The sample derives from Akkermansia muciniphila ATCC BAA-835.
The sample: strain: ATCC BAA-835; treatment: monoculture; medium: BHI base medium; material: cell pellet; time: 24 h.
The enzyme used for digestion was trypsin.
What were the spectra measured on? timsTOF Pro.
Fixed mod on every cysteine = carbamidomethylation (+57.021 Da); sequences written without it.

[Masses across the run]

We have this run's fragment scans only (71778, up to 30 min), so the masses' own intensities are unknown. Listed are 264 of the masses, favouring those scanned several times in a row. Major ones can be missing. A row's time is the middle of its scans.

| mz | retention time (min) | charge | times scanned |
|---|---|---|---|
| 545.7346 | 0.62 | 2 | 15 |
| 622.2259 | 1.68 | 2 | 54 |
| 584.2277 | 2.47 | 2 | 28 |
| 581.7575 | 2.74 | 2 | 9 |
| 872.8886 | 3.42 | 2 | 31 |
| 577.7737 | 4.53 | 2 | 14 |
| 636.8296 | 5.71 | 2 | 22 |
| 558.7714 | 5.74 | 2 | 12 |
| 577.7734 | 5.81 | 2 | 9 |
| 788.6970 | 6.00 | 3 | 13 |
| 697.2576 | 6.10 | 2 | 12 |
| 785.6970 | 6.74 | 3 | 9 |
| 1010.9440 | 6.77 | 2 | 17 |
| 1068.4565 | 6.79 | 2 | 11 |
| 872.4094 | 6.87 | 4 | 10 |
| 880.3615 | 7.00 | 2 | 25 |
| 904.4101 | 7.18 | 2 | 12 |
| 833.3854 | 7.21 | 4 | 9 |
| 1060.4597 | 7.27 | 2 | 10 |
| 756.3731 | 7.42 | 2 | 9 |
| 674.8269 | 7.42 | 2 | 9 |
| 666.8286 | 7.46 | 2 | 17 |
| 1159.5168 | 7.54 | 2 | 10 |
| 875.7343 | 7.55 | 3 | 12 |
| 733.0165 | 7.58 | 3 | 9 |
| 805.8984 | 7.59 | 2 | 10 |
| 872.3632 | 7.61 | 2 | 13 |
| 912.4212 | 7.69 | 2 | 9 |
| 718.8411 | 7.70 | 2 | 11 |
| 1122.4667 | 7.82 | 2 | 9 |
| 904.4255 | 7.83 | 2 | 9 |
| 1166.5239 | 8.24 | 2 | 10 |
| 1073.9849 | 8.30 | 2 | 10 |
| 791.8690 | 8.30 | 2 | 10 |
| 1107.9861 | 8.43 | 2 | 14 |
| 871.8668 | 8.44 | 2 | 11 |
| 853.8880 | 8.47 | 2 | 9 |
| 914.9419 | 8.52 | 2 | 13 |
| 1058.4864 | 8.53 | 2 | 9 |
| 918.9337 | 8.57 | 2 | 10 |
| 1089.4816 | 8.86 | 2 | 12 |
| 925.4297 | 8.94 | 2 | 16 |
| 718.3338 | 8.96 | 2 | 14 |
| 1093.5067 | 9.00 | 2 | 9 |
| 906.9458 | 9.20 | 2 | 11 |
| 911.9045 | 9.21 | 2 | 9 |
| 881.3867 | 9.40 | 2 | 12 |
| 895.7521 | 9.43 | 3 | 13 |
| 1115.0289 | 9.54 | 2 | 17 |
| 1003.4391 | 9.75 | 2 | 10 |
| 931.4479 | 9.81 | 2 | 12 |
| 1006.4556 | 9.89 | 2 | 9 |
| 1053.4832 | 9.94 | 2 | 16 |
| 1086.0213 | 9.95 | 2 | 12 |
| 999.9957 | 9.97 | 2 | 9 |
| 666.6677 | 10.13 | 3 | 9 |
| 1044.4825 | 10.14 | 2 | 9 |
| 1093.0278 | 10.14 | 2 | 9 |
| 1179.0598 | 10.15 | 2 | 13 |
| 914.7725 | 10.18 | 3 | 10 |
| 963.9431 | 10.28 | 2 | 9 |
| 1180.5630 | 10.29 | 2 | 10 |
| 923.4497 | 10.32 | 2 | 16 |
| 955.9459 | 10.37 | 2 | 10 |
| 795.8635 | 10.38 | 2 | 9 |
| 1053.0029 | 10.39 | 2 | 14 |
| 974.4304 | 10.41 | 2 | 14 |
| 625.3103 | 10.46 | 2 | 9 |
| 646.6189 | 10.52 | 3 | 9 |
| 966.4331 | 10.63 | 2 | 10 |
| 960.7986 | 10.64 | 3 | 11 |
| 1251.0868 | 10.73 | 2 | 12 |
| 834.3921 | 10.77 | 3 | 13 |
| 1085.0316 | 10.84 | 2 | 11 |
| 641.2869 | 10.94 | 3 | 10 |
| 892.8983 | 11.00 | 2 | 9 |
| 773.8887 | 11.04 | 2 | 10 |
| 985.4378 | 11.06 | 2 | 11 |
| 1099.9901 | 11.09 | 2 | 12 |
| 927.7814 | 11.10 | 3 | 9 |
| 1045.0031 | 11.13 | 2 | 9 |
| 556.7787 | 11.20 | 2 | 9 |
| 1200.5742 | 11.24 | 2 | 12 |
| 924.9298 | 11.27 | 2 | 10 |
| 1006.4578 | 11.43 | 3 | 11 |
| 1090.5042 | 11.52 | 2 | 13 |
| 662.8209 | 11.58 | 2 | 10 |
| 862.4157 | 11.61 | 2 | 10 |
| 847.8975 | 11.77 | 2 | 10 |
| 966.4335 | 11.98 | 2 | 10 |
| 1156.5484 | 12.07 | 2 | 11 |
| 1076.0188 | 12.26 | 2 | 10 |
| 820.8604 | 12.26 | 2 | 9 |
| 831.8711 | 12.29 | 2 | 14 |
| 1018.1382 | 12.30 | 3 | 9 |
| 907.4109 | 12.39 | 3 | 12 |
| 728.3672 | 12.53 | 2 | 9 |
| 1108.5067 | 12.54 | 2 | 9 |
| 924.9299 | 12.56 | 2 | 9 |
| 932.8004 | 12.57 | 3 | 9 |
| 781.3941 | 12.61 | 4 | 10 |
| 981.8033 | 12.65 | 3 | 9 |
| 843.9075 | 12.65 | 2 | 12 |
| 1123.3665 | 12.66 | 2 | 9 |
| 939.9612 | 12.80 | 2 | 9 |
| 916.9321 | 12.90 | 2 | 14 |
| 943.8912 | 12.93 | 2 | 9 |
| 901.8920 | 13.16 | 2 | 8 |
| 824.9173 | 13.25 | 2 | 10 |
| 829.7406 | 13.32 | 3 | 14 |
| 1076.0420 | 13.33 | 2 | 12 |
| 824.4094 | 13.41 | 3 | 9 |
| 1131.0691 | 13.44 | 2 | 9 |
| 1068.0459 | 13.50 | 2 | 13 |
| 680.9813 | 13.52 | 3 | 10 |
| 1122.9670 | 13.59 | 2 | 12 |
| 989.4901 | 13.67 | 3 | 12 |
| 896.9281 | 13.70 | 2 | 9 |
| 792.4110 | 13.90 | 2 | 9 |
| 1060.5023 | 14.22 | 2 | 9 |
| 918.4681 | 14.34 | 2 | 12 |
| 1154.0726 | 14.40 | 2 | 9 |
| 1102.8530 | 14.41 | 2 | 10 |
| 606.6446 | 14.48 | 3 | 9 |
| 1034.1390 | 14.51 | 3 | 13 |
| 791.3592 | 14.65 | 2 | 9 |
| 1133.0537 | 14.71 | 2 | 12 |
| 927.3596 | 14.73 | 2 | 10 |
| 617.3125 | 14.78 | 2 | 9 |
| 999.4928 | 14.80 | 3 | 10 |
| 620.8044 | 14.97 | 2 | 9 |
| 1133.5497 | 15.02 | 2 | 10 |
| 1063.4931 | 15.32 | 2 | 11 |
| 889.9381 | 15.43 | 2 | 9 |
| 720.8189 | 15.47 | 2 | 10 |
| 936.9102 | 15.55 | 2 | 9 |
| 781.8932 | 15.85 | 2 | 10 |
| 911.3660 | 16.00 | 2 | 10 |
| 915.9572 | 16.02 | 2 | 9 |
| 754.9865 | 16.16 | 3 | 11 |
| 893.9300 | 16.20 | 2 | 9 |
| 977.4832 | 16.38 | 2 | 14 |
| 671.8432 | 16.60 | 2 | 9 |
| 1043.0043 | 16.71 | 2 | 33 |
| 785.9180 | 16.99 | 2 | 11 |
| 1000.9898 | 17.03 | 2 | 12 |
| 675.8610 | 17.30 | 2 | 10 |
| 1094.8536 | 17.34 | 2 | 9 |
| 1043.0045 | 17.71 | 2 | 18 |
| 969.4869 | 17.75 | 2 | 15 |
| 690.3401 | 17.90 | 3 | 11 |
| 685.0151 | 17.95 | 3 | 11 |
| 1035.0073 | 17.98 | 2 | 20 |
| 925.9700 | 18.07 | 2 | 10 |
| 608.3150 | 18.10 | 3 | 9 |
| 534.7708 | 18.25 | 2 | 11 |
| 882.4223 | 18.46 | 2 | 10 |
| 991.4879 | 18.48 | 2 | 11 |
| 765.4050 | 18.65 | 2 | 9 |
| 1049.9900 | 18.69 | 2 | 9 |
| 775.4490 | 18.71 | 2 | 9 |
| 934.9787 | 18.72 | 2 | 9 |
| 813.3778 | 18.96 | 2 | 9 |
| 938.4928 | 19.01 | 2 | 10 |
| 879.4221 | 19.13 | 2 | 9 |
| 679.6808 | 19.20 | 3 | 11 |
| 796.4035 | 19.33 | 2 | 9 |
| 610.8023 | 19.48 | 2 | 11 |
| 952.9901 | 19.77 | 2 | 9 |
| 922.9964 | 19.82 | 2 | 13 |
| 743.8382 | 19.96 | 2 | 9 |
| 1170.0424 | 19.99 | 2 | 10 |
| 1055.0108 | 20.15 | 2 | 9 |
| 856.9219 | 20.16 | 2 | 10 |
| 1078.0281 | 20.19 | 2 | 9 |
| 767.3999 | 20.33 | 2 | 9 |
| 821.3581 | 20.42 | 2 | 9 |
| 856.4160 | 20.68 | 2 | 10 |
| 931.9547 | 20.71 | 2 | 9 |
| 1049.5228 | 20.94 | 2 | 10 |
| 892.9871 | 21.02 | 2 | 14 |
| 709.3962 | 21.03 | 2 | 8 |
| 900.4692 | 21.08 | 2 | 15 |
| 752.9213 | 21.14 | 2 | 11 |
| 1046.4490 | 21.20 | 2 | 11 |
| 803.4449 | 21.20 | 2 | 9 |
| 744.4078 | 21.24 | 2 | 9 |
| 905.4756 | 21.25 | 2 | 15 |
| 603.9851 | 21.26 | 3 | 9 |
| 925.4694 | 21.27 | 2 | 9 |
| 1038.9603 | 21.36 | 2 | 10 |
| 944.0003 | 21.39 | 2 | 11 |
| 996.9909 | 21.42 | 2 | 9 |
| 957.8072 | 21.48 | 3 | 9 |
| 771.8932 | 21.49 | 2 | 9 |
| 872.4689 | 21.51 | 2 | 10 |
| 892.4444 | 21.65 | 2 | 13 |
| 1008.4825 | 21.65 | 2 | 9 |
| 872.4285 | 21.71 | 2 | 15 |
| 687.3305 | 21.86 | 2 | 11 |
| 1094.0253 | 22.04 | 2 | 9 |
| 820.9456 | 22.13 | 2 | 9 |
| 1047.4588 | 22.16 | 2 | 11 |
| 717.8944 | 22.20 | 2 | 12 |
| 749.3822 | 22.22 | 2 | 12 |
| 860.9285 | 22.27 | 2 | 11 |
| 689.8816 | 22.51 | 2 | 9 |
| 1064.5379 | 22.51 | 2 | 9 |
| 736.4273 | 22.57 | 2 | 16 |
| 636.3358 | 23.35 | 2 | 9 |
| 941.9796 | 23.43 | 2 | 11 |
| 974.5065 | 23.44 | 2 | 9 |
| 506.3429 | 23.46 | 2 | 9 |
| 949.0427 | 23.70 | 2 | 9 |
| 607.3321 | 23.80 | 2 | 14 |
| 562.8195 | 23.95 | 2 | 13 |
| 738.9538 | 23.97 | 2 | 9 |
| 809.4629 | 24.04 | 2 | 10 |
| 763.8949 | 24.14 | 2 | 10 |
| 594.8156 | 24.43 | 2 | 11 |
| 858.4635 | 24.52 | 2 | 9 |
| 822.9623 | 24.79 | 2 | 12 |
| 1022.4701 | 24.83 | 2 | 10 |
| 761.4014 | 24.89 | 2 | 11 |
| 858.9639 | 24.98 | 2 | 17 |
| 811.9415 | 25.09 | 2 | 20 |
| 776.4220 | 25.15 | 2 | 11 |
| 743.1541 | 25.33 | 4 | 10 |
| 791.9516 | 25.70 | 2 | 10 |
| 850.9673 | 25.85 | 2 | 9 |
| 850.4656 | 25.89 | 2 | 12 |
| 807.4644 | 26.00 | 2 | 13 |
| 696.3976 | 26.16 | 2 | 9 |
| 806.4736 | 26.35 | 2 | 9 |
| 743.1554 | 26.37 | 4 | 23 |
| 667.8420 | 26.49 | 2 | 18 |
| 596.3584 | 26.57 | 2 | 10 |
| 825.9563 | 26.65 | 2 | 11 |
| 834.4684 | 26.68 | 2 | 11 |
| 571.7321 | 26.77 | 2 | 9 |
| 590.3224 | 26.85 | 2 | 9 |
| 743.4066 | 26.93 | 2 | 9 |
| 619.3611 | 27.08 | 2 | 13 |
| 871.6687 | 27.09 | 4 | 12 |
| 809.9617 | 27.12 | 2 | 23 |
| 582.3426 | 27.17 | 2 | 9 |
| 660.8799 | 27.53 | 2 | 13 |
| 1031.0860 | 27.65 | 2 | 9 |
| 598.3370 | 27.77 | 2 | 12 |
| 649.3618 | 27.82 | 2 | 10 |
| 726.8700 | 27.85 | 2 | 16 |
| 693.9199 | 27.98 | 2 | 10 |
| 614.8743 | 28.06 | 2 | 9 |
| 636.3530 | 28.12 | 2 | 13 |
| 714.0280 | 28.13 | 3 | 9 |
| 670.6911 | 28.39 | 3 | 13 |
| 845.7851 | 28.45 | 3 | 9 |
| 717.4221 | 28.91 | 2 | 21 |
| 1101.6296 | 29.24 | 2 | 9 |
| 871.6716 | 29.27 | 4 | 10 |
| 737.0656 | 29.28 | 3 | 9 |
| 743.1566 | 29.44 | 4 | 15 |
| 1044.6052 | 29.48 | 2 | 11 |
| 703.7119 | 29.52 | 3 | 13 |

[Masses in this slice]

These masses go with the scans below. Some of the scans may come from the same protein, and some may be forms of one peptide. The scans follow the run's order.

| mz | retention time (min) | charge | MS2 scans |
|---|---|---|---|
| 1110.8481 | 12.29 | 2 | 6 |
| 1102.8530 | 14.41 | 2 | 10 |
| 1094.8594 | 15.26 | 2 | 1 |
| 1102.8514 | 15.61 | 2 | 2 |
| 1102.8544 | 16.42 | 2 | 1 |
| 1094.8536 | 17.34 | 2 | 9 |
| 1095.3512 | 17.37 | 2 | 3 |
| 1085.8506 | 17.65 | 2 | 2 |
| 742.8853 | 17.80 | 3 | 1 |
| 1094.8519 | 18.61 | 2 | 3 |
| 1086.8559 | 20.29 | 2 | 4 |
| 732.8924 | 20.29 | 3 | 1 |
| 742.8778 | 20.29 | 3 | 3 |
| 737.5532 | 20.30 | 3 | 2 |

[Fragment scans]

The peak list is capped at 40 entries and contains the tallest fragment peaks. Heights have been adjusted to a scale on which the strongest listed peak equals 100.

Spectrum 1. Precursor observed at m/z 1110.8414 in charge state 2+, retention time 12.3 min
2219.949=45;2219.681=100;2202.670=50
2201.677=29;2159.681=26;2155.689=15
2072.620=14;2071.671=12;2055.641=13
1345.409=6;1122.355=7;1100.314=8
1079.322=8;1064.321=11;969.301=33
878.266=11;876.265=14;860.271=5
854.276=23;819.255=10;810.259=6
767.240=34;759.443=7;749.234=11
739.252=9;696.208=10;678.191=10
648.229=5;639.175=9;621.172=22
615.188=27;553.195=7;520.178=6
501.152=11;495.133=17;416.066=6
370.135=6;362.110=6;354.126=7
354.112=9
Annotation:
501.15	y4
615.19	y6
819.26	y8
876.27	y9
1064.32	y11
495.13	b4
639.18	b6
696.21	b7
767.24	b8
854.28	b9
969.30	b10
1345.41	b14
2071.67	b22
621.17	b6-18
678.19	b7-18
749.23	b8-18
739.25	a8
362.11	internal CGSG
Top hit: SCSCGSGASDMGGMGGM[Oxidation]GGM[Dioxidation]GMM
Conf.: weak
Other candidates: SCSCGSGASDMGGMGGM[Oxidation]GGMGM[Dioxidation]M, very weak; SCSCGSGASDMGGMGGM[Oxidation]GGMGMM[Dioxidation], very weak
The doubt is over which residue is modified.

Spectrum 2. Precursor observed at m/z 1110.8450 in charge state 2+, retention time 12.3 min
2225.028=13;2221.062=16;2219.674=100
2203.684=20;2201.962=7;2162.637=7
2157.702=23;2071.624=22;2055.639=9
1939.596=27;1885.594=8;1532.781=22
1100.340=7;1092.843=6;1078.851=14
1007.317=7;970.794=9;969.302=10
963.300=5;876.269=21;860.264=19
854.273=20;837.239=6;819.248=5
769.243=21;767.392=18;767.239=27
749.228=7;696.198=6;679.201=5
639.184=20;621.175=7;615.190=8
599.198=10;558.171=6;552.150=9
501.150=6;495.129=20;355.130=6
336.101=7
Annotation:
501.15	y4
558.17	y5
615.19	y6
819.25	y8
876.27	y9
1007.32	y10
495.13	b4
552.15	b5
639.18	b6
696.20	b7
767.24	b8
854.27	b9
969.30	b10
1100.34	b11
621.18	b6-18
749.23	b8-18
1078.85	precursor-64^2
Top hit: SCSCGSGASDMGGMGGM[Oxidation]GGMGMM[Dioxidation]
Conf.: weak
Other candidates: SCSCGSGASDMGGMGGM[Oxidation]GGM[Dioxidation]GMM, weak; SCSCGSGASDMGGMGGM[Oxidation]GGMGM[Dioxidation]M, very weak
The doubt is over which residue is modified.

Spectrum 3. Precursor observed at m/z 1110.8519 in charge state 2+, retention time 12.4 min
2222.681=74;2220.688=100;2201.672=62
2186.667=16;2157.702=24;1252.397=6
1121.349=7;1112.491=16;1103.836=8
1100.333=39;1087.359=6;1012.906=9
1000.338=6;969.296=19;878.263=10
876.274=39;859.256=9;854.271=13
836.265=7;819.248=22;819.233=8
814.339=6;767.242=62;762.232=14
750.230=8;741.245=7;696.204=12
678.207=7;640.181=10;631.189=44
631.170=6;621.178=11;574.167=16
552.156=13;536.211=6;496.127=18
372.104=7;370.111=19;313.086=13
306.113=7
Annotation:
313.09	y2
370.11	y3
574.17	y5
631.19	y6
762.23	y7
819.25	y8
876.27	y9
1121.35	y12
1252.40	y13
552.16	b5
696.20	b7
767.24	b8
854.27	b9
969.30	b10
1100.33	b11
1000.34	y11-64
621.18	b6-18
678.21	b7-18
836.27	b9-18
2220.69	precursor
Top hit: SCSCGSGASDMGGMGGMGGM[Oxidation]GMM[Dioxidation]
Conf.: moderate
Other candidates: SCSCGSGASDMGGMGGMGGM[Oxidation]GM[Dioxidation]M, very weak
The doubt is over which residue is modified.

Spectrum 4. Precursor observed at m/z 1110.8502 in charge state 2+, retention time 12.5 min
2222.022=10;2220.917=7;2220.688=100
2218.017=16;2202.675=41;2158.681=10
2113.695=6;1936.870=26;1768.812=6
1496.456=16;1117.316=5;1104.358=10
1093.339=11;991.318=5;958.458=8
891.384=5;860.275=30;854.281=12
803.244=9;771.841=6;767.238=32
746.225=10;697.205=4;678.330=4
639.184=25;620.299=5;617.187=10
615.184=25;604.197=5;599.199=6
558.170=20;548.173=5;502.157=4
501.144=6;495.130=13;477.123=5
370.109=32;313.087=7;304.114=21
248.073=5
Annotation:
313.09	y2
370.11	y3
501.14	y4
558.17	y5
615.18	y6
746.23	y7
803.24	y8
860.28	y9
991.32	y10
248.07	b2
495.13	b4
639.18	b6
767.24	b8
854.28	b9
477.12	b4-18
2220.69	precursor
Top hit: SCSCGSGASDM[Oxidation]GGMGGMGGMGMM[Dioxidation]
Conf.: weak
Other candidates: SCSCGSGASDM[Oxidation]GGMGGMGGMGM[Dioxidation]M, very weak
The doubt is over which residue is modified.

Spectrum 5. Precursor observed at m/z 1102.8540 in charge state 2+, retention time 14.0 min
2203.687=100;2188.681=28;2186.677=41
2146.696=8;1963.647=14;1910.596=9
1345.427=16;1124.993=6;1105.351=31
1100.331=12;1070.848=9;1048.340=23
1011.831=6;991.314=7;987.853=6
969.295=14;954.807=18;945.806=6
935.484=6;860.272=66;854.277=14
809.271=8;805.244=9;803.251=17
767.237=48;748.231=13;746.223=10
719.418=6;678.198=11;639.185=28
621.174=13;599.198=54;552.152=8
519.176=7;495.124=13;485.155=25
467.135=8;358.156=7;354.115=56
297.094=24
Annotation:
297.09	y2
354.12	y3
485.16	y4
599.20	y6
746.22	y7
803.25	y8
860.27	y9
991.31	y10
1048.34	y11
1105.35	y12
495.12	b4
552.15	b5
639.19	b6
767.24	b8
854.28	b9
969.30	b10
1100.33	b11
1345.43	b14
621.17	b6-18
678.20	b7-18
467.14	a4
1070.85	precursor-64^2
Top hit: SCSCGSGASDMGGMGGM[Oxidation]GGMGMM[Oxidation]
Conf.: strong
Other candidates: SCSCGSGASDMGGMGGM[Oxidation]GGMGM[Oxidation]M, very weak
The doubt is over which residue is modified.

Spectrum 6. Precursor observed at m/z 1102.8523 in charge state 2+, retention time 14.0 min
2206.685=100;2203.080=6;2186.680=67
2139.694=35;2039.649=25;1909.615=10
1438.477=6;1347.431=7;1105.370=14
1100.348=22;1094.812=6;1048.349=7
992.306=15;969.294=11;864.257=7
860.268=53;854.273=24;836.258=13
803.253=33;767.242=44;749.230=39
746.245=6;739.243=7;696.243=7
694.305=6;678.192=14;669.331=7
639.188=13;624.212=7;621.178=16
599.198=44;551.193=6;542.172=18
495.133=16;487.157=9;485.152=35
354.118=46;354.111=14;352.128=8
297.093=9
Same precursor as scan 5 and at about the same time. Shared peaks include that scan's y2, y3, y4, y6, y8, y9, y11 and y12.
Annotation:
297.09	y2
354.12	y3
485.15	y4
542.17	y5
599.20	y6
746.25	y7
803.25	y8
860.27	y9
1048.35	y11
1105.37	y12
1438.48	y15
495.13	b4
639.19	b6
767.24	b8
854.27	b9
969.29	b10
1100.35	b11
2039.65	b22
621.18	b6-18
678.19	b7-18
749.23	b8-18
836.26	b9-18
Top hit: SCSCGSGASDMGGMGGM[Oxidation]GGMGMM[Oxidation]
Conf.: strong
Other candidates: SCSCGSGASDMGGMGGM[Oxidation]GGMGM[Oxidation]M, very weak
The doubt is over which residue is modified.

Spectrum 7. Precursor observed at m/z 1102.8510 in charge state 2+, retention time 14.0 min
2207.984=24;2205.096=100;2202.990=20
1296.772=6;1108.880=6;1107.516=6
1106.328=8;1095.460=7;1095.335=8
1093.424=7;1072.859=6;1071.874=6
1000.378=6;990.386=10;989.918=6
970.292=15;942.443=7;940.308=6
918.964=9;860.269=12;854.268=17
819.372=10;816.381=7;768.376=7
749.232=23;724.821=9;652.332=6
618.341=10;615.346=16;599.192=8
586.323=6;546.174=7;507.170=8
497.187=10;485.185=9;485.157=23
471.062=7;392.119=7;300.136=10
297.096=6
Annotation:
297.10	y2
485.16	y4
599.19	y6
860.27	y9
854.27	b9
749.23	b8-18
Top hit: SCSCGSGASDMGGMGGM[Oxidation]GGMGM[Oxidation]M
Conf.: very weak
Other candidates: SCSCGSGASDMGGMGGM[Oxidation]GGMGMM[Oxidation], very weak; SCSCGSGASDMGGMGGM[Oxidation]GGM[Oxidation]GMM, very weak
The doubt is over which residue is modified.

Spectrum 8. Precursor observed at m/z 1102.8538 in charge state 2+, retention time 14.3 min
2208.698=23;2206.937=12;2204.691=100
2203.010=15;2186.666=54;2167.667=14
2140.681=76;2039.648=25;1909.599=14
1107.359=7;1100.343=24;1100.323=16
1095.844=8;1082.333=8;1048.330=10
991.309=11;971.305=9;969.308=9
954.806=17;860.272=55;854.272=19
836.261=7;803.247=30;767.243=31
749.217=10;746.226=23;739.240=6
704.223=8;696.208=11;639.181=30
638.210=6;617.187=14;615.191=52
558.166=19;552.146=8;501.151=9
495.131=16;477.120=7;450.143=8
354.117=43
The same precursor as scan 5 and at about the same time. A modification may sit on another residue here, which would move the fragments between the two sites. The peaks in common include that scan's b10, b11, y3, y7, y8, y9, y10 and y11.
Annotation:
354.12	y3
501.15	y4
558.17	y5
615.19	y6
746.23	y7
803.25	y8
860.27	y9
991.31	y10
1048.33	y11
495.13	b4
552.15	b5
639.18	b6
696.21	b7
767.24	b8
854.27	b9
969.31	b10
1100.34	b11
2039.65	b22
477.12	b4-18
836.26	b9-18
1082.33	b11-18
2204.69	precursor
Top hit: SCSCGSGASDMGGMGGMGGM[Oxidation]GMM[Oxidation]
Conf.: strong
Other candidates: SCSCGSGASDMGGMGGMGGM[Oxidation]GM[Oxidation]M, very weak
The doubt is over which residue is modified.

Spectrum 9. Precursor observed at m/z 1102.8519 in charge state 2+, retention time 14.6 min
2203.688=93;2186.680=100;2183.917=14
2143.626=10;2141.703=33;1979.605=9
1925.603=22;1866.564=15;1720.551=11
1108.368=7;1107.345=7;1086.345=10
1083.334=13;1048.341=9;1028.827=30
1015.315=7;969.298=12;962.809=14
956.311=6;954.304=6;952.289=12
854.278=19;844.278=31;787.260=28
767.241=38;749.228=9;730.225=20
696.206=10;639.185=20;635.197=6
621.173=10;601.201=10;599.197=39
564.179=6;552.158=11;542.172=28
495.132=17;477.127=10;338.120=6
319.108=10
Same precursor as scan 6. A modification may sit on another residue here, which would move the fragments between the two sites. The peaks in common include that scan's b4, b6, b8, b9, b10, y5, y6 and y11.
Annotation:
338.12	y3
542.17	y5
599.20	y6
730.23	y7
787.26	y8
844.28	y9
1048.34	y11
495.13	b4
552.16	b5
639.19	b6
696.21	b7
767.24	b8
854.28	b9
969.30	b10
1720.55	b19
477.13	b4-18
621.17	b6-18
749.23	b8-18
319.11	internal GGM[Oxidation]G
Top hit: SCSCGSGASDMGGM[Oxidation]GGMGGM[Oxidation]GMM
Conf.: moderate
Other candidates: SCSCGSGASDM[Oxidation]GGMGGMGGM[Oxidation]GMM, very weak
The doubt is over which residue is modified.

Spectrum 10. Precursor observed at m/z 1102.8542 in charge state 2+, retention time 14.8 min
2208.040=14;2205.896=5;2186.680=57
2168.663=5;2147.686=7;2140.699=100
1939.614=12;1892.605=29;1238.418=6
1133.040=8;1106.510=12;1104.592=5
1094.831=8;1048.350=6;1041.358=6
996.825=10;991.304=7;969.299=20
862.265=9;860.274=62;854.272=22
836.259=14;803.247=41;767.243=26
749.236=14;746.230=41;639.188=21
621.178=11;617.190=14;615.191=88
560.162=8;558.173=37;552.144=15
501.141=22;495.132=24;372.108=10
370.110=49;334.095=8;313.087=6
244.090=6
Same precursor as scan 5. A modification may sit on another residue here, which would move the fragments between the two sites. Recurring here: that scan's b8, b9, b10, y7, y8, y9, y10 and y11.
Annotation:
313.09	y2
370.11	y3
501.14	y4
558.17	y5
615.19	y6
746.23	y7
803.25	y8
860.27	y9
991.30	y10
1048.35	y11
495.13	b4
552.14	b5
639.19	b6
767.24	b8
854.27	b9
969.30	b10
1892.61	b21
1041.36	y12-64
1939.61	y21-18
621.18	b6-18
749.24	b8-18
836.26	b9-18
Top hit: SCSCGSGASDMGGMGGMGGMGM[Oxidation]M[Oxidation]
Conf.: very strong

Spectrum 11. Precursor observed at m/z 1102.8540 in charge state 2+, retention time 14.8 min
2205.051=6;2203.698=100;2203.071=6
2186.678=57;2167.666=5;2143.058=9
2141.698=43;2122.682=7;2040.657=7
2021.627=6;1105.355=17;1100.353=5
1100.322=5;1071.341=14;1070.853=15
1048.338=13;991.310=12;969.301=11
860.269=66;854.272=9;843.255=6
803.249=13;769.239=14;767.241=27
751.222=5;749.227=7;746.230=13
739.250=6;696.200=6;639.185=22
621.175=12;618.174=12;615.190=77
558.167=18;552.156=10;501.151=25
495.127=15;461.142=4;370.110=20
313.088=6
The same precursor as scan 5. A modification may sit on another residue here, which would move the fragments between the two sites. Recurring here: that scan's b10, b11, y7, y8, y9, y10, y11 and y12.
Annotation:
313.09	y2
370.11	y3
501.15	y4
558.17	y5
615.19	y6
746.23	y7
803.25	y8
860.27	y9
991.31	y10
1048.34	y11
1105.36	y12
495.13	b4
552.16	b5
639.19	b6
696.20	b7
767.24	b8
854.27	b9
969.30	b10
1100.35	b11
621.18	b6-18
749.23	b8-18
2021.63	b22-18
739.25	a8
1070.85	precursor-64^2
Top hit: SCSCGSGASDMGGMGGMGGMGM[Oxidation]M[Oxidation]
Conf.: very strong

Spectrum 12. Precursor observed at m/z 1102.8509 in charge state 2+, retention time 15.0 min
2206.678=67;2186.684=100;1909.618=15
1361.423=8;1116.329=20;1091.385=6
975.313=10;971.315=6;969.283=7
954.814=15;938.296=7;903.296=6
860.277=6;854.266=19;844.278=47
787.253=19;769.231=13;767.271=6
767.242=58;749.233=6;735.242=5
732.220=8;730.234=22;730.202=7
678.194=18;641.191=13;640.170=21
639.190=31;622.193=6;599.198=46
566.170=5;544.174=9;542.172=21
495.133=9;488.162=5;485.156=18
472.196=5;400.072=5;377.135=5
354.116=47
The same precursor as scan 6. A modification may sit on another residue here, which would move the fragments between the two sites. Recurring here: scan 6's b4, b6, b8, b9, y3, y4, y5 and y6.
Annotation:
354.12	y3
485.16	y4
542.17	y5
599.20	y6
730.23	y7
787.25	y8
844.28	y9
975.31	y10
495.13	b4
639.19	b6
767.24	b8
854.27	b9
1116.33	b11
1361.42	b14
678.19	b7-18
749.23	b8-18
Top hit: SCSCGSGASDM[Oxidation]GGMGGMGGMGMM[Oxidation]
Conf.: strong
Other candidates: SCSCGSGASDM[Oxidation]GGMGGMGGMGM[Oxidation]M, very weak
The doubt is over which residue is modified.

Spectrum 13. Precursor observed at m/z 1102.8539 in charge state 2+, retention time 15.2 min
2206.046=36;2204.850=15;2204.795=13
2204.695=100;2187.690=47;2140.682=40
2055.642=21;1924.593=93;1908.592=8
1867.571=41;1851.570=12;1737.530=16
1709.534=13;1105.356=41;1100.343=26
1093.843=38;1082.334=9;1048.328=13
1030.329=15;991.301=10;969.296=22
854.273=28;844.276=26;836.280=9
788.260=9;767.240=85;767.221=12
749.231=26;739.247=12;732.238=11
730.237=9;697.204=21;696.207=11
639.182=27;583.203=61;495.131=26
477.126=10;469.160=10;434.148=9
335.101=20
The same precursor as scan 5. A modification may sit on another residue here, which would move the fragments between the two sites. Shared peaks include that scan's b6, b8, b9, b10, b11, y10, y11 and y12.
Annotation:
469.16	y4
583.20	y6
730.24	y7
844.28	y9
991.30	y10
1048.33	y11
1105.36	y12
335.10	b3
495.13	b4
639.18	b6
696.21	b7
767.24	b8
854.27	b9
969.30	b10
1100.34	b11
1867.57	b20
1924.59	b21
2055.64	b22
477.13	b4-18
749.23	b8-18
1082.33	b11-18
739.25	a8
1093.84	precursor-18^2
2204.70	precursor
Top hit: SCSCGSGASDMGGM[Oxidation]GGM[Oxidation]GGMGMM
Conf.: very strong

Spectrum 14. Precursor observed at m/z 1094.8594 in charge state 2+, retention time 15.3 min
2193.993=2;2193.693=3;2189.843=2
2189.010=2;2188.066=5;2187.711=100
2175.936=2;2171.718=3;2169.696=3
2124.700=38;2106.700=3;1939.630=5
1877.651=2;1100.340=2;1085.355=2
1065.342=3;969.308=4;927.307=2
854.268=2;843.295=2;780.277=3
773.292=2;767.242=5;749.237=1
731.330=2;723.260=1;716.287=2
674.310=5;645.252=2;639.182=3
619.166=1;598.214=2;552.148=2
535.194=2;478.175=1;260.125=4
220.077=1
Annotation:
552.15	b5
639.18	b6
767.24	b8
854.27	b9
969.31	b10
1100.34	b11
749.24	b8-18
220.08	a2
Top hit: SCSCGSGASDMGGM[Oxidation]GGMGGMGMM
Conf.: very weak
Other candidates: SCSCGSGASDMGGMGGM[Oxidation]GGMGMM, very weak; SCSCGSGASDMGGMGGMGGM[Oxidation]GMM, very weak; SCSCGSGASDMGGMGGMGGMGM[Oxidation]M, very weak
The doubt is over which residue is modified.

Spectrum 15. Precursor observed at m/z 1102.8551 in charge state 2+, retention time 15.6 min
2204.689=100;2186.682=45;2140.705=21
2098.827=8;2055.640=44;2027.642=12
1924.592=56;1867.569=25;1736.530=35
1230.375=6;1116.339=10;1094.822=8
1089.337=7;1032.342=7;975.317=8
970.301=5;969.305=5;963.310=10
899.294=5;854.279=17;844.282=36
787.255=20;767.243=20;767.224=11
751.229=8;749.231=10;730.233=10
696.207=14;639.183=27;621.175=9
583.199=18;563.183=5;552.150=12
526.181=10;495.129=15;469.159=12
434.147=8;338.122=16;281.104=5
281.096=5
The same precursor as scan 10. A modification may sit on another residue here, which would move the fragments between the two sites. Recurring here: scan 10's b4, b5, b6, b8, b9 and b10.
Annotation:
281.10	y2
338.12	y3
469.16	y4
526.18	y5
583.20	y6
730.23	y7
787.26	y8
844.28	y9
975.32	y10
1032.34	y11
495.13	b4
552.15	b5
639.18	b6
696.21	b7
767.24	b8
854.28	b9
969.31	b10
1116.34	b11
1230.38	b13
1736.53	b19
1867.57	b20
1924.59	b21
2055.64	b22
621.18	b6-18
749.23	b8-18
2027.64	a22
2204.69	precursor
970.30	b10 iso1
Top hit: SCSCGSGASDM[Oxidation]GGMGGM[Oxidation]GGMGMM
Conf.: very strong

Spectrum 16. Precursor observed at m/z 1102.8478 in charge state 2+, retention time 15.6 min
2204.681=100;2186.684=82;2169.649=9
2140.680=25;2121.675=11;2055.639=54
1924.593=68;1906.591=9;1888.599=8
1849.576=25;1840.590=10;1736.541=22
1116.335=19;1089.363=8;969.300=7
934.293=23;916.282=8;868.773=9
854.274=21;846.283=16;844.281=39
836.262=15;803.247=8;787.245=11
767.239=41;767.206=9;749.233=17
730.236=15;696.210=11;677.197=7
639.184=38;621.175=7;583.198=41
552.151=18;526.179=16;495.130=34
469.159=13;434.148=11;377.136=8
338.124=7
The same precursor as scan 12. A modification may sit on another residue here, which would move the fragments between the two sites. The peaks in common include that scan's b4, b6, b8, b9, b11, y7 and y9.
Annotation:
469.16	y4
526.18	y5
583.20	y6
730.24	y7
844.28	y9
1089.36	y12
495.13	b4
552.15	b5
639.18	b6
696.21	b7
767.24	b8
854.27	b9
969.30	b10
1116.34	b11
1736.54	b19
1924.59	b21
2055.64	b22
621.18	b6-18
749.23	b8-18
836.26	b9-18
1849.58	b20-18
1906.59	b21-18
2204.68	precursor
Top hit: SCSCGSGASDM[Oxidation]GGMGGM[Oxidation]GGMGMM
Conf.: very strong

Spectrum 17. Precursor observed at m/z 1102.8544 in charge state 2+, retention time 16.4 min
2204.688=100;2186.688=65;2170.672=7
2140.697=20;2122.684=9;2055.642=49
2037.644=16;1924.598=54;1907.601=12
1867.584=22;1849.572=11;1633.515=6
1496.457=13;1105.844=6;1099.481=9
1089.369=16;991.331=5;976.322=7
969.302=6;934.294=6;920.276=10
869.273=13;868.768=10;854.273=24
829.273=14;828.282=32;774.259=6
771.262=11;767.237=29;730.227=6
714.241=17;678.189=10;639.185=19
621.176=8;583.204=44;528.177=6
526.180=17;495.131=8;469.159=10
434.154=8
Same precursor as scan 10, but 2 min later. A modification may sit on another residue here, which would move the fragments between the two sites. The peaks in common include scan 10's b4, b6, b8, b9 and b10.
Annotation:
469.16	y4
526.18	y5
583.20	y6
714.24	y7
771.26	y8
828.28	y9
1089.37	y12
495.13	b4
639.19	b6
767.24	b8
854.27	b9
969.30	b10
1867.58	b20
1924.60	b21
2055.64	b22
621.18	b6-18
678.19	b7-18
1849.57	b20-18
2037.64	b22-18
2204.69	precursor
Top hit: SCSCGSGASDM[Oxidation]GGM[Oxidation]GGMGGMGMM
Conf.: very strong

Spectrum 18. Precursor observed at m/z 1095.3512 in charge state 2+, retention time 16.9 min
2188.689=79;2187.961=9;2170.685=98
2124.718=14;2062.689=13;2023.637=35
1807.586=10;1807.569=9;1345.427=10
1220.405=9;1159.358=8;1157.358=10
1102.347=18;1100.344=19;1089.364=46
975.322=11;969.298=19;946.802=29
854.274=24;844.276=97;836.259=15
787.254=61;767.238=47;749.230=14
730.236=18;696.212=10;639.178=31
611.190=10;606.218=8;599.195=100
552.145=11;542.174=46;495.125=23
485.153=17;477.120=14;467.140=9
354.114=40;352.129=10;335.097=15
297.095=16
Annotation:
297.10	y2
354.11	y3
485.15	y4
542.17	y5
599.20	y6
730.24	y7
787.25	y8
844.28	y9
975.32	y10
1089.36	y12
1220.41	y13
335.10	b3
495.13	b4
552.15	b5
639.18	b6
696.21	b7
767.24	b8
854.27	b9
969.30	b10
1100.34	b11
1157.36	b12
1345.43	b14
2023.64	b22
467.14	y4-18
477.12	b4-18
749.23	b8-18
836.26	b9-18
611.19	a6
2188.69	precursor
Top hit: SCSCGSGASDMGGMGGMGGMGMM[Oxidation] picked at isotope +1
Conf.: strong

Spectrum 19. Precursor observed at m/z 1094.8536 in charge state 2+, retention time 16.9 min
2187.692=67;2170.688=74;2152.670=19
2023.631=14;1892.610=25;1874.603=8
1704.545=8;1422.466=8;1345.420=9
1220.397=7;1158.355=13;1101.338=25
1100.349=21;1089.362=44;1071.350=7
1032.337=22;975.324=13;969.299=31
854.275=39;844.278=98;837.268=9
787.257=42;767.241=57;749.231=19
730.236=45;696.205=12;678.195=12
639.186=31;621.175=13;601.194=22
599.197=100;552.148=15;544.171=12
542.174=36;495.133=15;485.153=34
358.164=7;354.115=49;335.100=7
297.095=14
Against scan 16, this peptide measures about 15.99 Da lighter. Recurring here: that scan's b6, b7, b8, b9, b10, y7, y9 and y12. Shifted by that mass: scan 16's b11 to 1100.35.
Annotation:
297.10	y2
354.12	y3
485.15	y4
542.17	y5
599.20	y6
730.24	y7
787.26	y8
844.28	y9
975.32	y10
1032.34	y11
1089.36	y12
1220.40	y13
1422.47	y15
335.10	b3
495.13	b4
552.15	b5
639.19	b6
696.21	b7
767.24	b8
854.28	b9
969.30	b10
1100.35	b11
1345.42	b14
1704.55	b19
1892.61	b21
2023.63	b22
621.18	b6-18
678.20	b7-18
749.23	b8-18
1874.60	b21-18
Top hit: SCSCGSGASDMGGMGGMGGMGMM[Oxidation]
Conf.: very strong

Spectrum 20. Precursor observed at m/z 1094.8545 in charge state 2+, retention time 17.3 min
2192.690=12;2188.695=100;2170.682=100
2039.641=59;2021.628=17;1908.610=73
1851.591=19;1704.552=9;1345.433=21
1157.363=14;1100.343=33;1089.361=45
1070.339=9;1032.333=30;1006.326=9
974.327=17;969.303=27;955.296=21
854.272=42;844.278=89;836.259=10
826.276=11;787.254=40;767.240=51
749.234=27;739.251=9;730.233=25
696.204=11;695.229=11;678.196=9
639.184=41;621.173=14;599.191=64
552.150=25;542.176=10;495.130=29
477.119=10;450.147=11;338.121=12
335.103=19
The same precursor as scan 19 and at about the same time. A modification may sit on another residue here, which would move the fragments between the two sites. The peaks in common include scan 19's b19, y5, y6, y7, y8, y9, y11 and y12.
Annotation:
338.12	y3
542.18	y5
599.19	y6
730.23	y7
787.25	y8
844.28	y9
1032.33	y11
1089.36	y12
335.10	b3
495.13	b4
552.15	b5
639.18	b6
696.20	b7
767.24	b8
854.27	b9
969.30	b10
1100.34	b11
1157.36	b12
1345.43	b14
1704.55	b19
1851.59	b20
1908.61	b21
2039.64	b22
477.12	b4-18
621.17	b6-18
678.20	b7-18
749.23	b8-18
836.26	b9-18
2021.63	b22-18
739.25	a8
826.28	a9
2188.70	precursor
Top hit: SCSCGSGASDMGGMGGMGGM[Oxidation]GMM
Conf.: strong

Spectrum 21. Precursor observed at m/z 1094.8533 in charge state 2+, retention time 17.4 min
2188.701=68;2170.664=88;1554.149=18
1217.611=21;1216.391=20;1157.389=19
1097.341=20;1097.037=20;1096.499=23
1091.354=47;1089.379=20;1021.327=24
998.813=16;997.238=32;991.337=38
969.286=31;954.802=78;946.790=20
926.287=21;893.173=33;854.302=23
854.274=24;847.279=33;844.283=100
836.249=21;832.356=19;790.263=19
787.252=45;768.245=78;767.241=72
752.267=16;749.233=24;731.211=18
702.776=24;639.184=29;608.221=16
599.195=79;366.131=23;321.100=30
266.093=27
Same precursor as scan 19 and at about the same time. A modification may sit on another residue here, which would move the fragments between the two sites. Shared peaks include scan 19's b6, b8, b9, b10, y6, y8, y9 and y12.
Annotation:
599.20	y6
787.25	y8
844.28	y9
1089.38	y12
639.18	b6
767.24	b8
854.27	b9
969.29	b10
749.23	b8-18
2188.70	precursor
Top hit: SCSCGSGASDMGGMGGMGGM[Oxidation]GMM
Conf.: strong

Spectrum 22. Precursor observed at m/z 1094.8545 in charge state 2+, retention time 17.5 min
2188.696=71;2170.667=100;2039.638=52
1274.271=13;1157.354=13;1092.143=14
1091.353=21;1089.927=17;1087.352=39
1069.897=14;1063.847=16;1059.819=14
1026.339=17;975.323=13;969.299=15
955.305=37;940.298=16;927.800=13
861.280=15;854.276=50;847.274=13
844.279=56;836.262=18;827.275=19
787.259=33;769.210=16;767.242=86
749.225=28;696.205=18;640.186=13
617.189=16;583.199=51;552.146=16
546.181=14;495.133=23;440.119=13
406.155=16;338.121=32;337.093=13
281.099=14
The same precursor as scan 20 and at about the same time. A modification may sit on another residue here, which would move the fragments between the two sites. Shared peaks include scan 20's b8, b9, b10, b12, b22, y3, y8 and y9.
Annotation:
281.10	y2
338.12	y3
583.20	y6
787.26	y8
844.28	y9
975.32	y10
495.13	b4
552.15	b5
696.21	b7
767.24	b8
854.28	b9
969.30	b10
1157.35	b12
2039.64	b22
749.23	b8-18
836.26	b9-18
2188.70	precursor
Top hit: SCSCGSGASDMGGMGGM[Oxidation]GGMGMM
Conf.: very strong

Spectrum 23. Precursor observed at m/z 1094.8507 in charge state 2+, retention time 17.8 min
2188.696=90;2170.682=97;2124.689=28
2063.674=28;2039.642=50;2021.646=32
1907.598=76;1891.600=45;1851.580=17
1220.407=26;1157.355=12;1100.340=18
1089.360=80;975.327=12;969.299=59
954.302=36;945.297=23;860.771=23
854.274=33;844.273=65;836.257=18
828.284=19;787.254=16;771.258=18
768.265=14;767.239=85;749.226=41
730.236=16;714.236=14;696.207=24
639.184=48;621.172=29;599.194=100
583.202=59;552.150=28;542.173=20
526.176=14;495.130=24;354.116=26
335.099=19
Annotation:
354.12	y3
542.17	y5
599.19	y6
730.24	y7
787.25	y8
844.27	y9
975.33	y10
1089.36	y12
1220.41	y13
335.10	b3
495.13	b4
552.15	b5
639.18	b6
696.21	b7
767.24	b8
854.27	b9
969.30	b10
1100.34	b11
1157.36	b12
621.17	b6-18
749.23	b8-18
836.26	b9-18
2188.70	precursor
Top hit: SCSCGSGASDMGGMGGMGGMGMM[Oxidation]
Conf.: very weak
Other candidates: SCSCGSGASDMGGMGGMGGMGM[Oxidation]M, very weak; SCSCGSGASDMGGMGGM[Oxidation]GGMGMM, very weak; SCSCGSGASDMGGMGGMGGM[Oxidation]GMM, very weak
The doubt is over which residue is modified.

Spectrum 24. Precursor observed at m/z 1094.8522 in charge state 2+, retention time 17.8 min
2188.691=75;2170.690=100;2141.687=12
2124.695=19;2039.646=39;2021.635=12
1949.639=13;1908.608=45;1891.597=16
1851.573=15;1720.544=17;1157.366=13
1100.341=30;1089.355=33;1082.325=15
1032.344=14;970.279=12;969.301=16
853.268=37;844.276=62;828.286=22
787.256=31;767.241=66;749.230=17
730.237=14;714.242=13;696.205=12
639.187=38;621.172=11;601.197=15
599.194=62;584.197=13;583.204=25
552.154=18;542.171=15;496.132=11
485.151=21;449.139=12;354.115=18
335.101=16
The same precursor as scan 21 and at about the same time. A modification may sit on another residue here, which would move the fragments between the two sites. The peaks in common include that scan's b6, b8, b10, y6, y8, y9 and y12.
Annotation:
354.12	y3
485.15	y4
542.17	y5
599.19	y6
730.24	y7
787.26	y8
844.28	y9
1032.34	y11
1089.36	y12
335.10	b3
552.15	b5
639.19	b6
696.21	b7
767.24	b8
969.30	b10
1100.34	b11
1157.37	b12
621.17	b6-18
749.23	b8-18
1082.33	b11-18
2188.69	precursor
Top hit: SCSCGSGASDMGGMGGMGGMGMM[Oxidation]
Conf.: moderate
Other candidates: SCSCGSGASDMGGMGGMGGMGM[Oxidation]M, very weak
The doubt is over which residue is modified.

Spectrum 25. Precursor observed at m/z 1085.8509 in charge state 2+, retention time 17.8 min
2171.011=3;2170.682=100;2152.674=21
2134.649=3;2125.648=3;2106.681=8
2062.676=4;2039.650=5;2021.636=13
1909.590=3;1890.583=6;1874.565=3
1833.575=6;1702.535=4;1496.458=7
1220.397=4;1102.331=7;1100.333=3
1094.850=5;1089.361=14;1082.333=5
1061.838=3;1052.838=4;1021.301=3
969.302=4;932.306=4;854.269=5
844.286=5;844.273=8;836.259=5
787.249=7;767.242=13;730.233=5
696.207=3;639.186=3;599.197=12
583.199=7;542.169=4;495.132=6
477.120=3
Annotation:
583.20	y6
730.23	y7
787.25	y8
844.29	y9
1089.36	y12
1220.40	y13
495.13	b4
639.19	b6
696.21	b7
767.24	b8
854.27	b9
1082.33	b11
1702.54	b19
1833.58	b20
1890.58	b21
2021.64	b22
477.12	b4-18
836.26	b9-18
2170.68	precursor
Top hit: SCSCGSGASD[Dehydrated]MGGMGGM[Oxidation]GGMGMM
Conf.: very weak
Other candidates: SCSCGSGASD[Dehydrated]MGGMGGMGGM[Oxidation]GMM, very weak; SCSCGSGAS[Dehydrated]DMGGMGGM[Oxidation]GGMGMM, very weak; SCSCGSGASD[Dehydrated]MGGMGGMGGMGMM[Oxidation], very weak
The doubt is over which residue is modified.

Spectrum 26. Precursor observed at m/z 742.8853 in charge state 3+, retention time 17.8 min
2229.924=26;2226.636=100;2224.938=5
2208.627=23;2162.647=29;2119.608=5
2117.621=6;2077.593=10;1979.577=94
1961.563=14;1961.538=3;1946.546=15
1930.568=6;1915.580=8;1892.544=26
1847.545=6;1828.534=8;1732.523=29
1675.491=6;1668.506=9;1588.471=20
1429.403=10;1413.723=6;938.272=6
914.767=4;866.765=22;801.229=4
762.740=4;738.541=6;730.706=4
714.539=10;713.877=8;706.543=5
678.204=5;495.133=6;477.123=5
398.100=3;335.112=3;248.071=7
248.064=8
Annotation:
1588.47	y17
1675.49	y18
1732.52	y19
1892.54	y20
1979.58	y21
713.88	y22^3
248.07	b2
495.13	b4
1946.55	b21
2077.59	b22
1915.58	y21-64
1961.56	y21-18
477.12	b4-18
678.20	b7-18
2226.64	precursor
Top hit: SCSCGSGASDM[Oxidation]GGMGGMGGMGMM and a calcium ion in place of two protons (+37.947 Da), position not fixed by the fragments
Conf.: very weak
Other candidates: SCSCGSGASDMGGM[Oxidation]GGMGGMGMM + a calcium ion in place of two protons (+37.947 Da) (site open), very weak; SCSCGSGASDMGGMGGM[Oxidation]GGMGMM, carrying a calcium ion in place of two protons (+37.947 Da) at an undetermined site, very weak; SCSCGSGASDMGGMGGMGGM[Oxidation]GMM with a calcium ion in place of two protons (+37.947 Da) (unlocalised), very weak
The doubt is over which residue is modified.

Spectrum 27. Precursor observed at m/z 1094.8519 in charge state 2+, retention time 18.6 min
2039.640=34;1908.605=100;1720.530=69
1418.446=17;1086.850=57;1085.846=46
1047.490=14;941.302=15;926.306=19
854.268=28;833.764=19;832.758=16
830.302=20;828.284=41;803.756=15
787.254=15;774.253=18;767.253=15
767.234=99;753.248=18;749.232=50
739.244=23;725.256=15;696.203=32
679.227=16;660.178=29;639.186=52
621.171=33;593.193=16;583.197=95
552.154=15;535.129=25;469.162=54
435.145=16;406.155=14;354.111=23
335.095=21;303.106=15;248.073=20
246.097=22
The same precursor as scan 21. A modification may sit on another residue here, which would move the fragments between the two sites. Shared peaks include scan 21's b6, b8 and b9.
Annotation:
469.16	y4
583.20	y6
828.28	y9
248.07	b2
552.15	b5
639.19	b6
696.20	b7
767.25	b8
854.27	b9
1418.45	b15
1720.53	b19
1908.61	b21
2039.64	b22
621.17	b6-18
749.23	b8-18
739.24	a8
1085.85	precursor-18^2
Top hit: SCSCGSGASDM[Oxidation]GGMGGMGGMGMM
Conf.: moderate
Other candidates: SCSCGSGASDMGGM[Oxidation]GGMGGMGMM, very weak
The doubt is over which residue is modified.

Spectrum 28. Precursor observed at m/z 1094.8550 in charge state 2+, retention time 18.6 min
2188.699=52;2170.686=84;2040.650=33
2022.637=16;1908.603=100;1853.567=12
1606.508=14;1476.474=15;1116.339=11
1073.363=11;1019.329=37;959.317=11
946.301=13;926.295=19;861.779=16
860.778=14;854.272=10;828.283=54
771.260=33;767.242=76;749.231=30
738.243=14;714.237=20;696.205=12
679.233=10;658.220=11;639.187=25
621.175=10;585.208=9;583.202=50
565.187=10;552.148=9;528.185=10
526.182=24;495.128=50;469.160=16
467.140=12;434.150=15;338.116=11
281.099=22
The same precursor as scan 20. A modification may sit on another residue here, which would move the fragments between the two sites. The peaks in common include that scan's b4, b5, b6, b7, b8, b9, b21 and y3.
Annotation:
281.10	y2
338.12	y3
469.16	y4
526.18	y5
583.20	y6
714.24	y7
771.26	y8
828.28	y9
959.32	y10
1073.36	y12
495.13	b4
552.15	b5
639.19	b6
696.21	b7
767.24	b8
854.27	b9
1116.34	b11
1606.51	b17
1908.60	b21
621.18	b6-18
749.23	b8-18
2188.70	precursor
Top hit: SCSCGSGASDM[Oxidation]GGMGGMGGMGMM
Conf.: very strong

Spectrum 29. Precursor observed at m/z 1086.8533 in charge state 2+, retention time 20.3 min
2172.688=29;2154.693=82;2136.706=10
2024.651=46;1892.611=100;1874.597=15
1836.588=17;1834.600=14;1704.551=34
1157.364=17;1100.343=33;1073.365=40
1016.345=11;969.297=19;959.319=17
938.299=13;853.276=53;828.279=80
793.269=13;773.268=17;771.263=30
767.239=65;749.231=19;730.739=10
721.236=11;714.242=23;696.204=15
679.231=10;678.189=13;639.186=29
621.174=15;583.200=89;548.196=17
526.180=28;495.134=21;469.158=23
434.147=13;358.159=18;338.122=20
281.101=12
Relative to scan 21, this peptide measures about 16.00 Da lighter. Recurring here: scan 21's b6, b8 and b10. Shifted by that mass: that scan's y6 to 583.20, y8 to 771.26, y9 to 828.28, y12 to 1073.37.
Annotation:
281.10	y2
338.12	y3
469.16	y4
526.18	y5
583.20	y6
714.24	y7
771.26	y8
828.28	y9
959.32	y10
1016.35	y11
1073.37	y12
495.13	b4
639.19	b6
696.20	b7
767.24	b8
969.30	b10
1100.34	b11
1157.36	b12
1704.55	b19
1892.61	b21
621.17	b6-18
678.19	b7-18
749.23	b8-18
1874.60	b21-18
2172.69	precursor
Top hit: SCSCGSGASDMGGMGGMGGMGMM
Conf.: very strong

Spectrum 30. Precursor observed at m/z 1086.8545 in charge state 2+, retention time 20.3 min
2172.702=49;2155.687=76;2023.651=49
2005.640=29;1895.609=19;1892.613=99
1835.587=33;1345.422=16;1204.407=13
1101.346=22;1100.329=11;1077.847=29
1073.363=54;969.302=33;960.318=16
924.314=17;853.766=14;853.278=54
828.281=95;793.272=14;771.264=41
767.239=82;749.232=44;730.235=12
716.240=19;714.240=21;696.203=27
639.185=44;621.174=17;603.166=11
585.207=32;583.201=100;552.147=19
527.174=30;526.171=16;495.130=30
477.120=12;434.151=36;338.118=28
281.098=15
The same precursor as scan 29 and at about the same time. Shared peaks include that scan's b21, y2, y3, y6, y7, y8, y9 and y12.
Annotation:
281.10	y2
338.12	y3
583.20	y6
714.24	y7
771.26	y8
828.28	y9
1073.36	y12
1204.41	y13
495.13	b4
552.15	b5
639.19	b6
696.20	b7
767.24	b8
969.30	b10
1100.33	b11
1345.42	b14
1835.59	b20
1892.61	b21
2023.65	b22
477.12	b4-18
621.17	b6-18
749.23	b8-18
2005.64	b22-18
1077.85	precursor-18^2
2172.70	precursor
Top hit: SCSCGSGASDMGGMGGMGGMGMM
Conf.: very strong

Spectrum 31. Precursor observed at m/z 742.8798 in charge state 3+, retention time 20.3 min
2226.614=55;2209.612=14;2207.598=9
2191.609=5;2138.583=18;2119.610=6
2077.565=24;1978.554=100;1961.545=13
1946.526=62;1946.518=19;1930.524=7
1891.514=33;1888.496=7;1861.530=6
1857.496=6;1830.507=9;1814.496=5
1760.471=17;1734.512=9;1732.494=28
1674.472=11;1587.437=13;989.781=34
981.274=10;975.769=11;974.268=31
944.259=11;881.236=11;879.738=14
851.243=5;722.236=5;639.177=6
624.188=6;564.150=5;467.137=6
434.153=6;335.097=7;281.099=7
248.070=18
Annotation:
1732.49	y19
248.07	b2
335.10	b3
639.18	b6
1946.53	b21
2077.57	b22
1961.55	y21-18
2226.61	precursor
Top hit: SCSCGSGASDMGGM[Oxidation]GGMGGMGMM and a calcium ion in place of two protons (+37.947 Da), position not fixed by the fragments
Conf.: very weak
Other candidates: SCSCGSGASDM[Oxidation]GGMGGMGGMGMM plus a calcium ion in place of two protons (+37.947 Da), site not determined, very weak; SCSCGSGASDMGGMGGM[Oxidation]GGMGMM and a calcium ion in place of two protons (+37.947 Da), position not fixed by the fragments, very weak
The doubt is over which residue is modified.

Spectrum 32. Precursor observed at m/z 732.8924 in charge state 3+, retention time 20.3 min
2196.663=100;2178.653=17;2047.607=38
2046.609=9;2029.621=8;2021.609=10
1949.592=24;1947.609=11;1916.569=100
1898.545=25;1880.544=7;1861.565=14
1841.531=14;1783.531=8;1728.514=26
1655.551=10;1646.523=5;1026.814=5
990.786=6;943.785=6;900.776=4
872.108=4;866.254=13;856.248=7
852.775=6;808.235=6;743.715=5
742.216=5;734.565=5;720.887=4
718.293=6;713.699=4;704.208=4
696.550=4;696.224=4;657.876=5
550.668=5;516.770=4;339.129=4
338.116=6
Annotation:
338.12	y3
1949.59	y21
1728.51	b19
1916.57	b21
2047.61	b22
1841.53	b20-18
1898.55	b21-18
2196.66	precursor
Top hit: SCSCGSGASDMGGMGGMGGMGMM with an aluminium ion in place of three protons (+23.958 Da); the site is not settled
Conf.: very weak

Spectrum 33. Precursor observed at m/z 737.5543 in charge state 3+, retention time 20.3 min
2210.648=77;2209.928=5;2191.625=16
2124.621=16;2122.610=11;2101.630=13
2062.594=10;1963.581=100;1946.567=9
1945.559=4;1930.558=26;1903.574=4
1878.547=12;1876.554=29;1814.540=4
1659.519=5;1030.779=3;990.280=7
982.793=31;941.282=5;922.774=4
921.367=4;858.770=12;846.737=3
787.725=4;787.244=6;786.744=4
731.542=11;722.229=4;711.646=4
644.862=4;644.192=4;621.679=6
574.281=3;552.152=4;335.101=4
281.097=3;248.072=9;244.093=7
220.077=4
Annotation:
281.10	y2
1659.52	y18
1876.55	y20
1963.58	y21
248.07	b2
335.10	b3
552.15	b5
1930.56	b21
1945.56	y21-18
220.08	a2
731.54	precursor-18^3
2210.65	precursor
1946.57	y21-18 iso1
Top hit: SCSCGSGASDMGGMGGMGGMGMM with a calcium ion in place of two protons (+37.947 Da) (unlocalised)
Conf.: weak

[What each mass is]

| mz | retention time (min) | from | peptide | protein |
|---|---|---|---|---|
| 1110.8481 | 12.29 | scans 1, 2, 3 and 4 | SCSCGSGASDMGGMGGMGGM[Oxidation]GMM[Dioxidation] (site uncertain) | groEL |
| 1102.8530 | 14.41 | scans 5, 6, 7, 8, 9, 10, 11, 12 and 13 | SCSCGSGASDMGGMGGMGGMGM[Oxidation]M[Oxidation] | groEL |
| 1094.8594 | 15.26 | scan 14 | SCSCGSGASDMGGM[Oxidation]GGMGGMGMM (site uncertain) | groEL |
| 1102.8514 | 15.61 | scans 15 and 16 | SCSCGSGASDM[Oxidation]GGMGGM[Oxidation]GGMGMM | groEL |
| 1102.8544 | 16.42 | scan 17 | SCSCGSGASDM[Oxidation]GGM[Oxidation]GGMGGMGMM | groEL |
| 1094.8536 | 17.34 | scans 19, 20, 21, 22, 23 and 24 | SCSCGSGASDMGGMGGMGGMGMM[Oxidation] | groEL |
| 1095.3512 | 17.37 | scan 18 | SCSCGSGASDMGGMGGMGGMGMM[Oxidation] picked at isotope +1 | groEL |
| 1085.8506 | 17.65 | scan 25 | SCSCGSGASD[Dehydrated]MGGMGGM[Oxidation]GGMGMM (site uncertain) | groEL |
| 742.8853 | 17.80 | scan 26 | SCSCGSGASDM[Oxidation]GGMGGMGGMGMM plus a calcium ion in place of two protons (+37.947 Da), site not determined (only a guess) | groEL, if the peptide is right |
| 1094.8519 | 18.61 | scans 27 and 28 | SCSCGSGASDM[Oxidation]GGMGGMGGMGMM | groEL |
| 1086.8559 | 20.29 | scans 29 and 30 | SCSCGSGASDMGGMGGMGGMGMM | groEL |
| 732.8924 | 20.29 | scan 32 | SCSCGSGASDMGGMGGMGGMGMM plus an aluminium ion in place of three protons (+23.958 Da), site not determined (only a guess) | groEL, if the peptide is right |
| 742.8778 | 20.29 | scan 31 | SCSCGSGASDMGGM[Oxidation]GGMGGMGMM with a calcium ion in place of two protons (+37.947 Da); the site is not settled (only a guess) | groEL, if the peptide is right |
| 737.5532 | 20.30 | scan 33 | SCSCGSGASDMGGMGGMGGMGMM + a calcium ion in place of two protons (+37.947 Da) (site open) (only a guess) | groEL, if the peptide is right |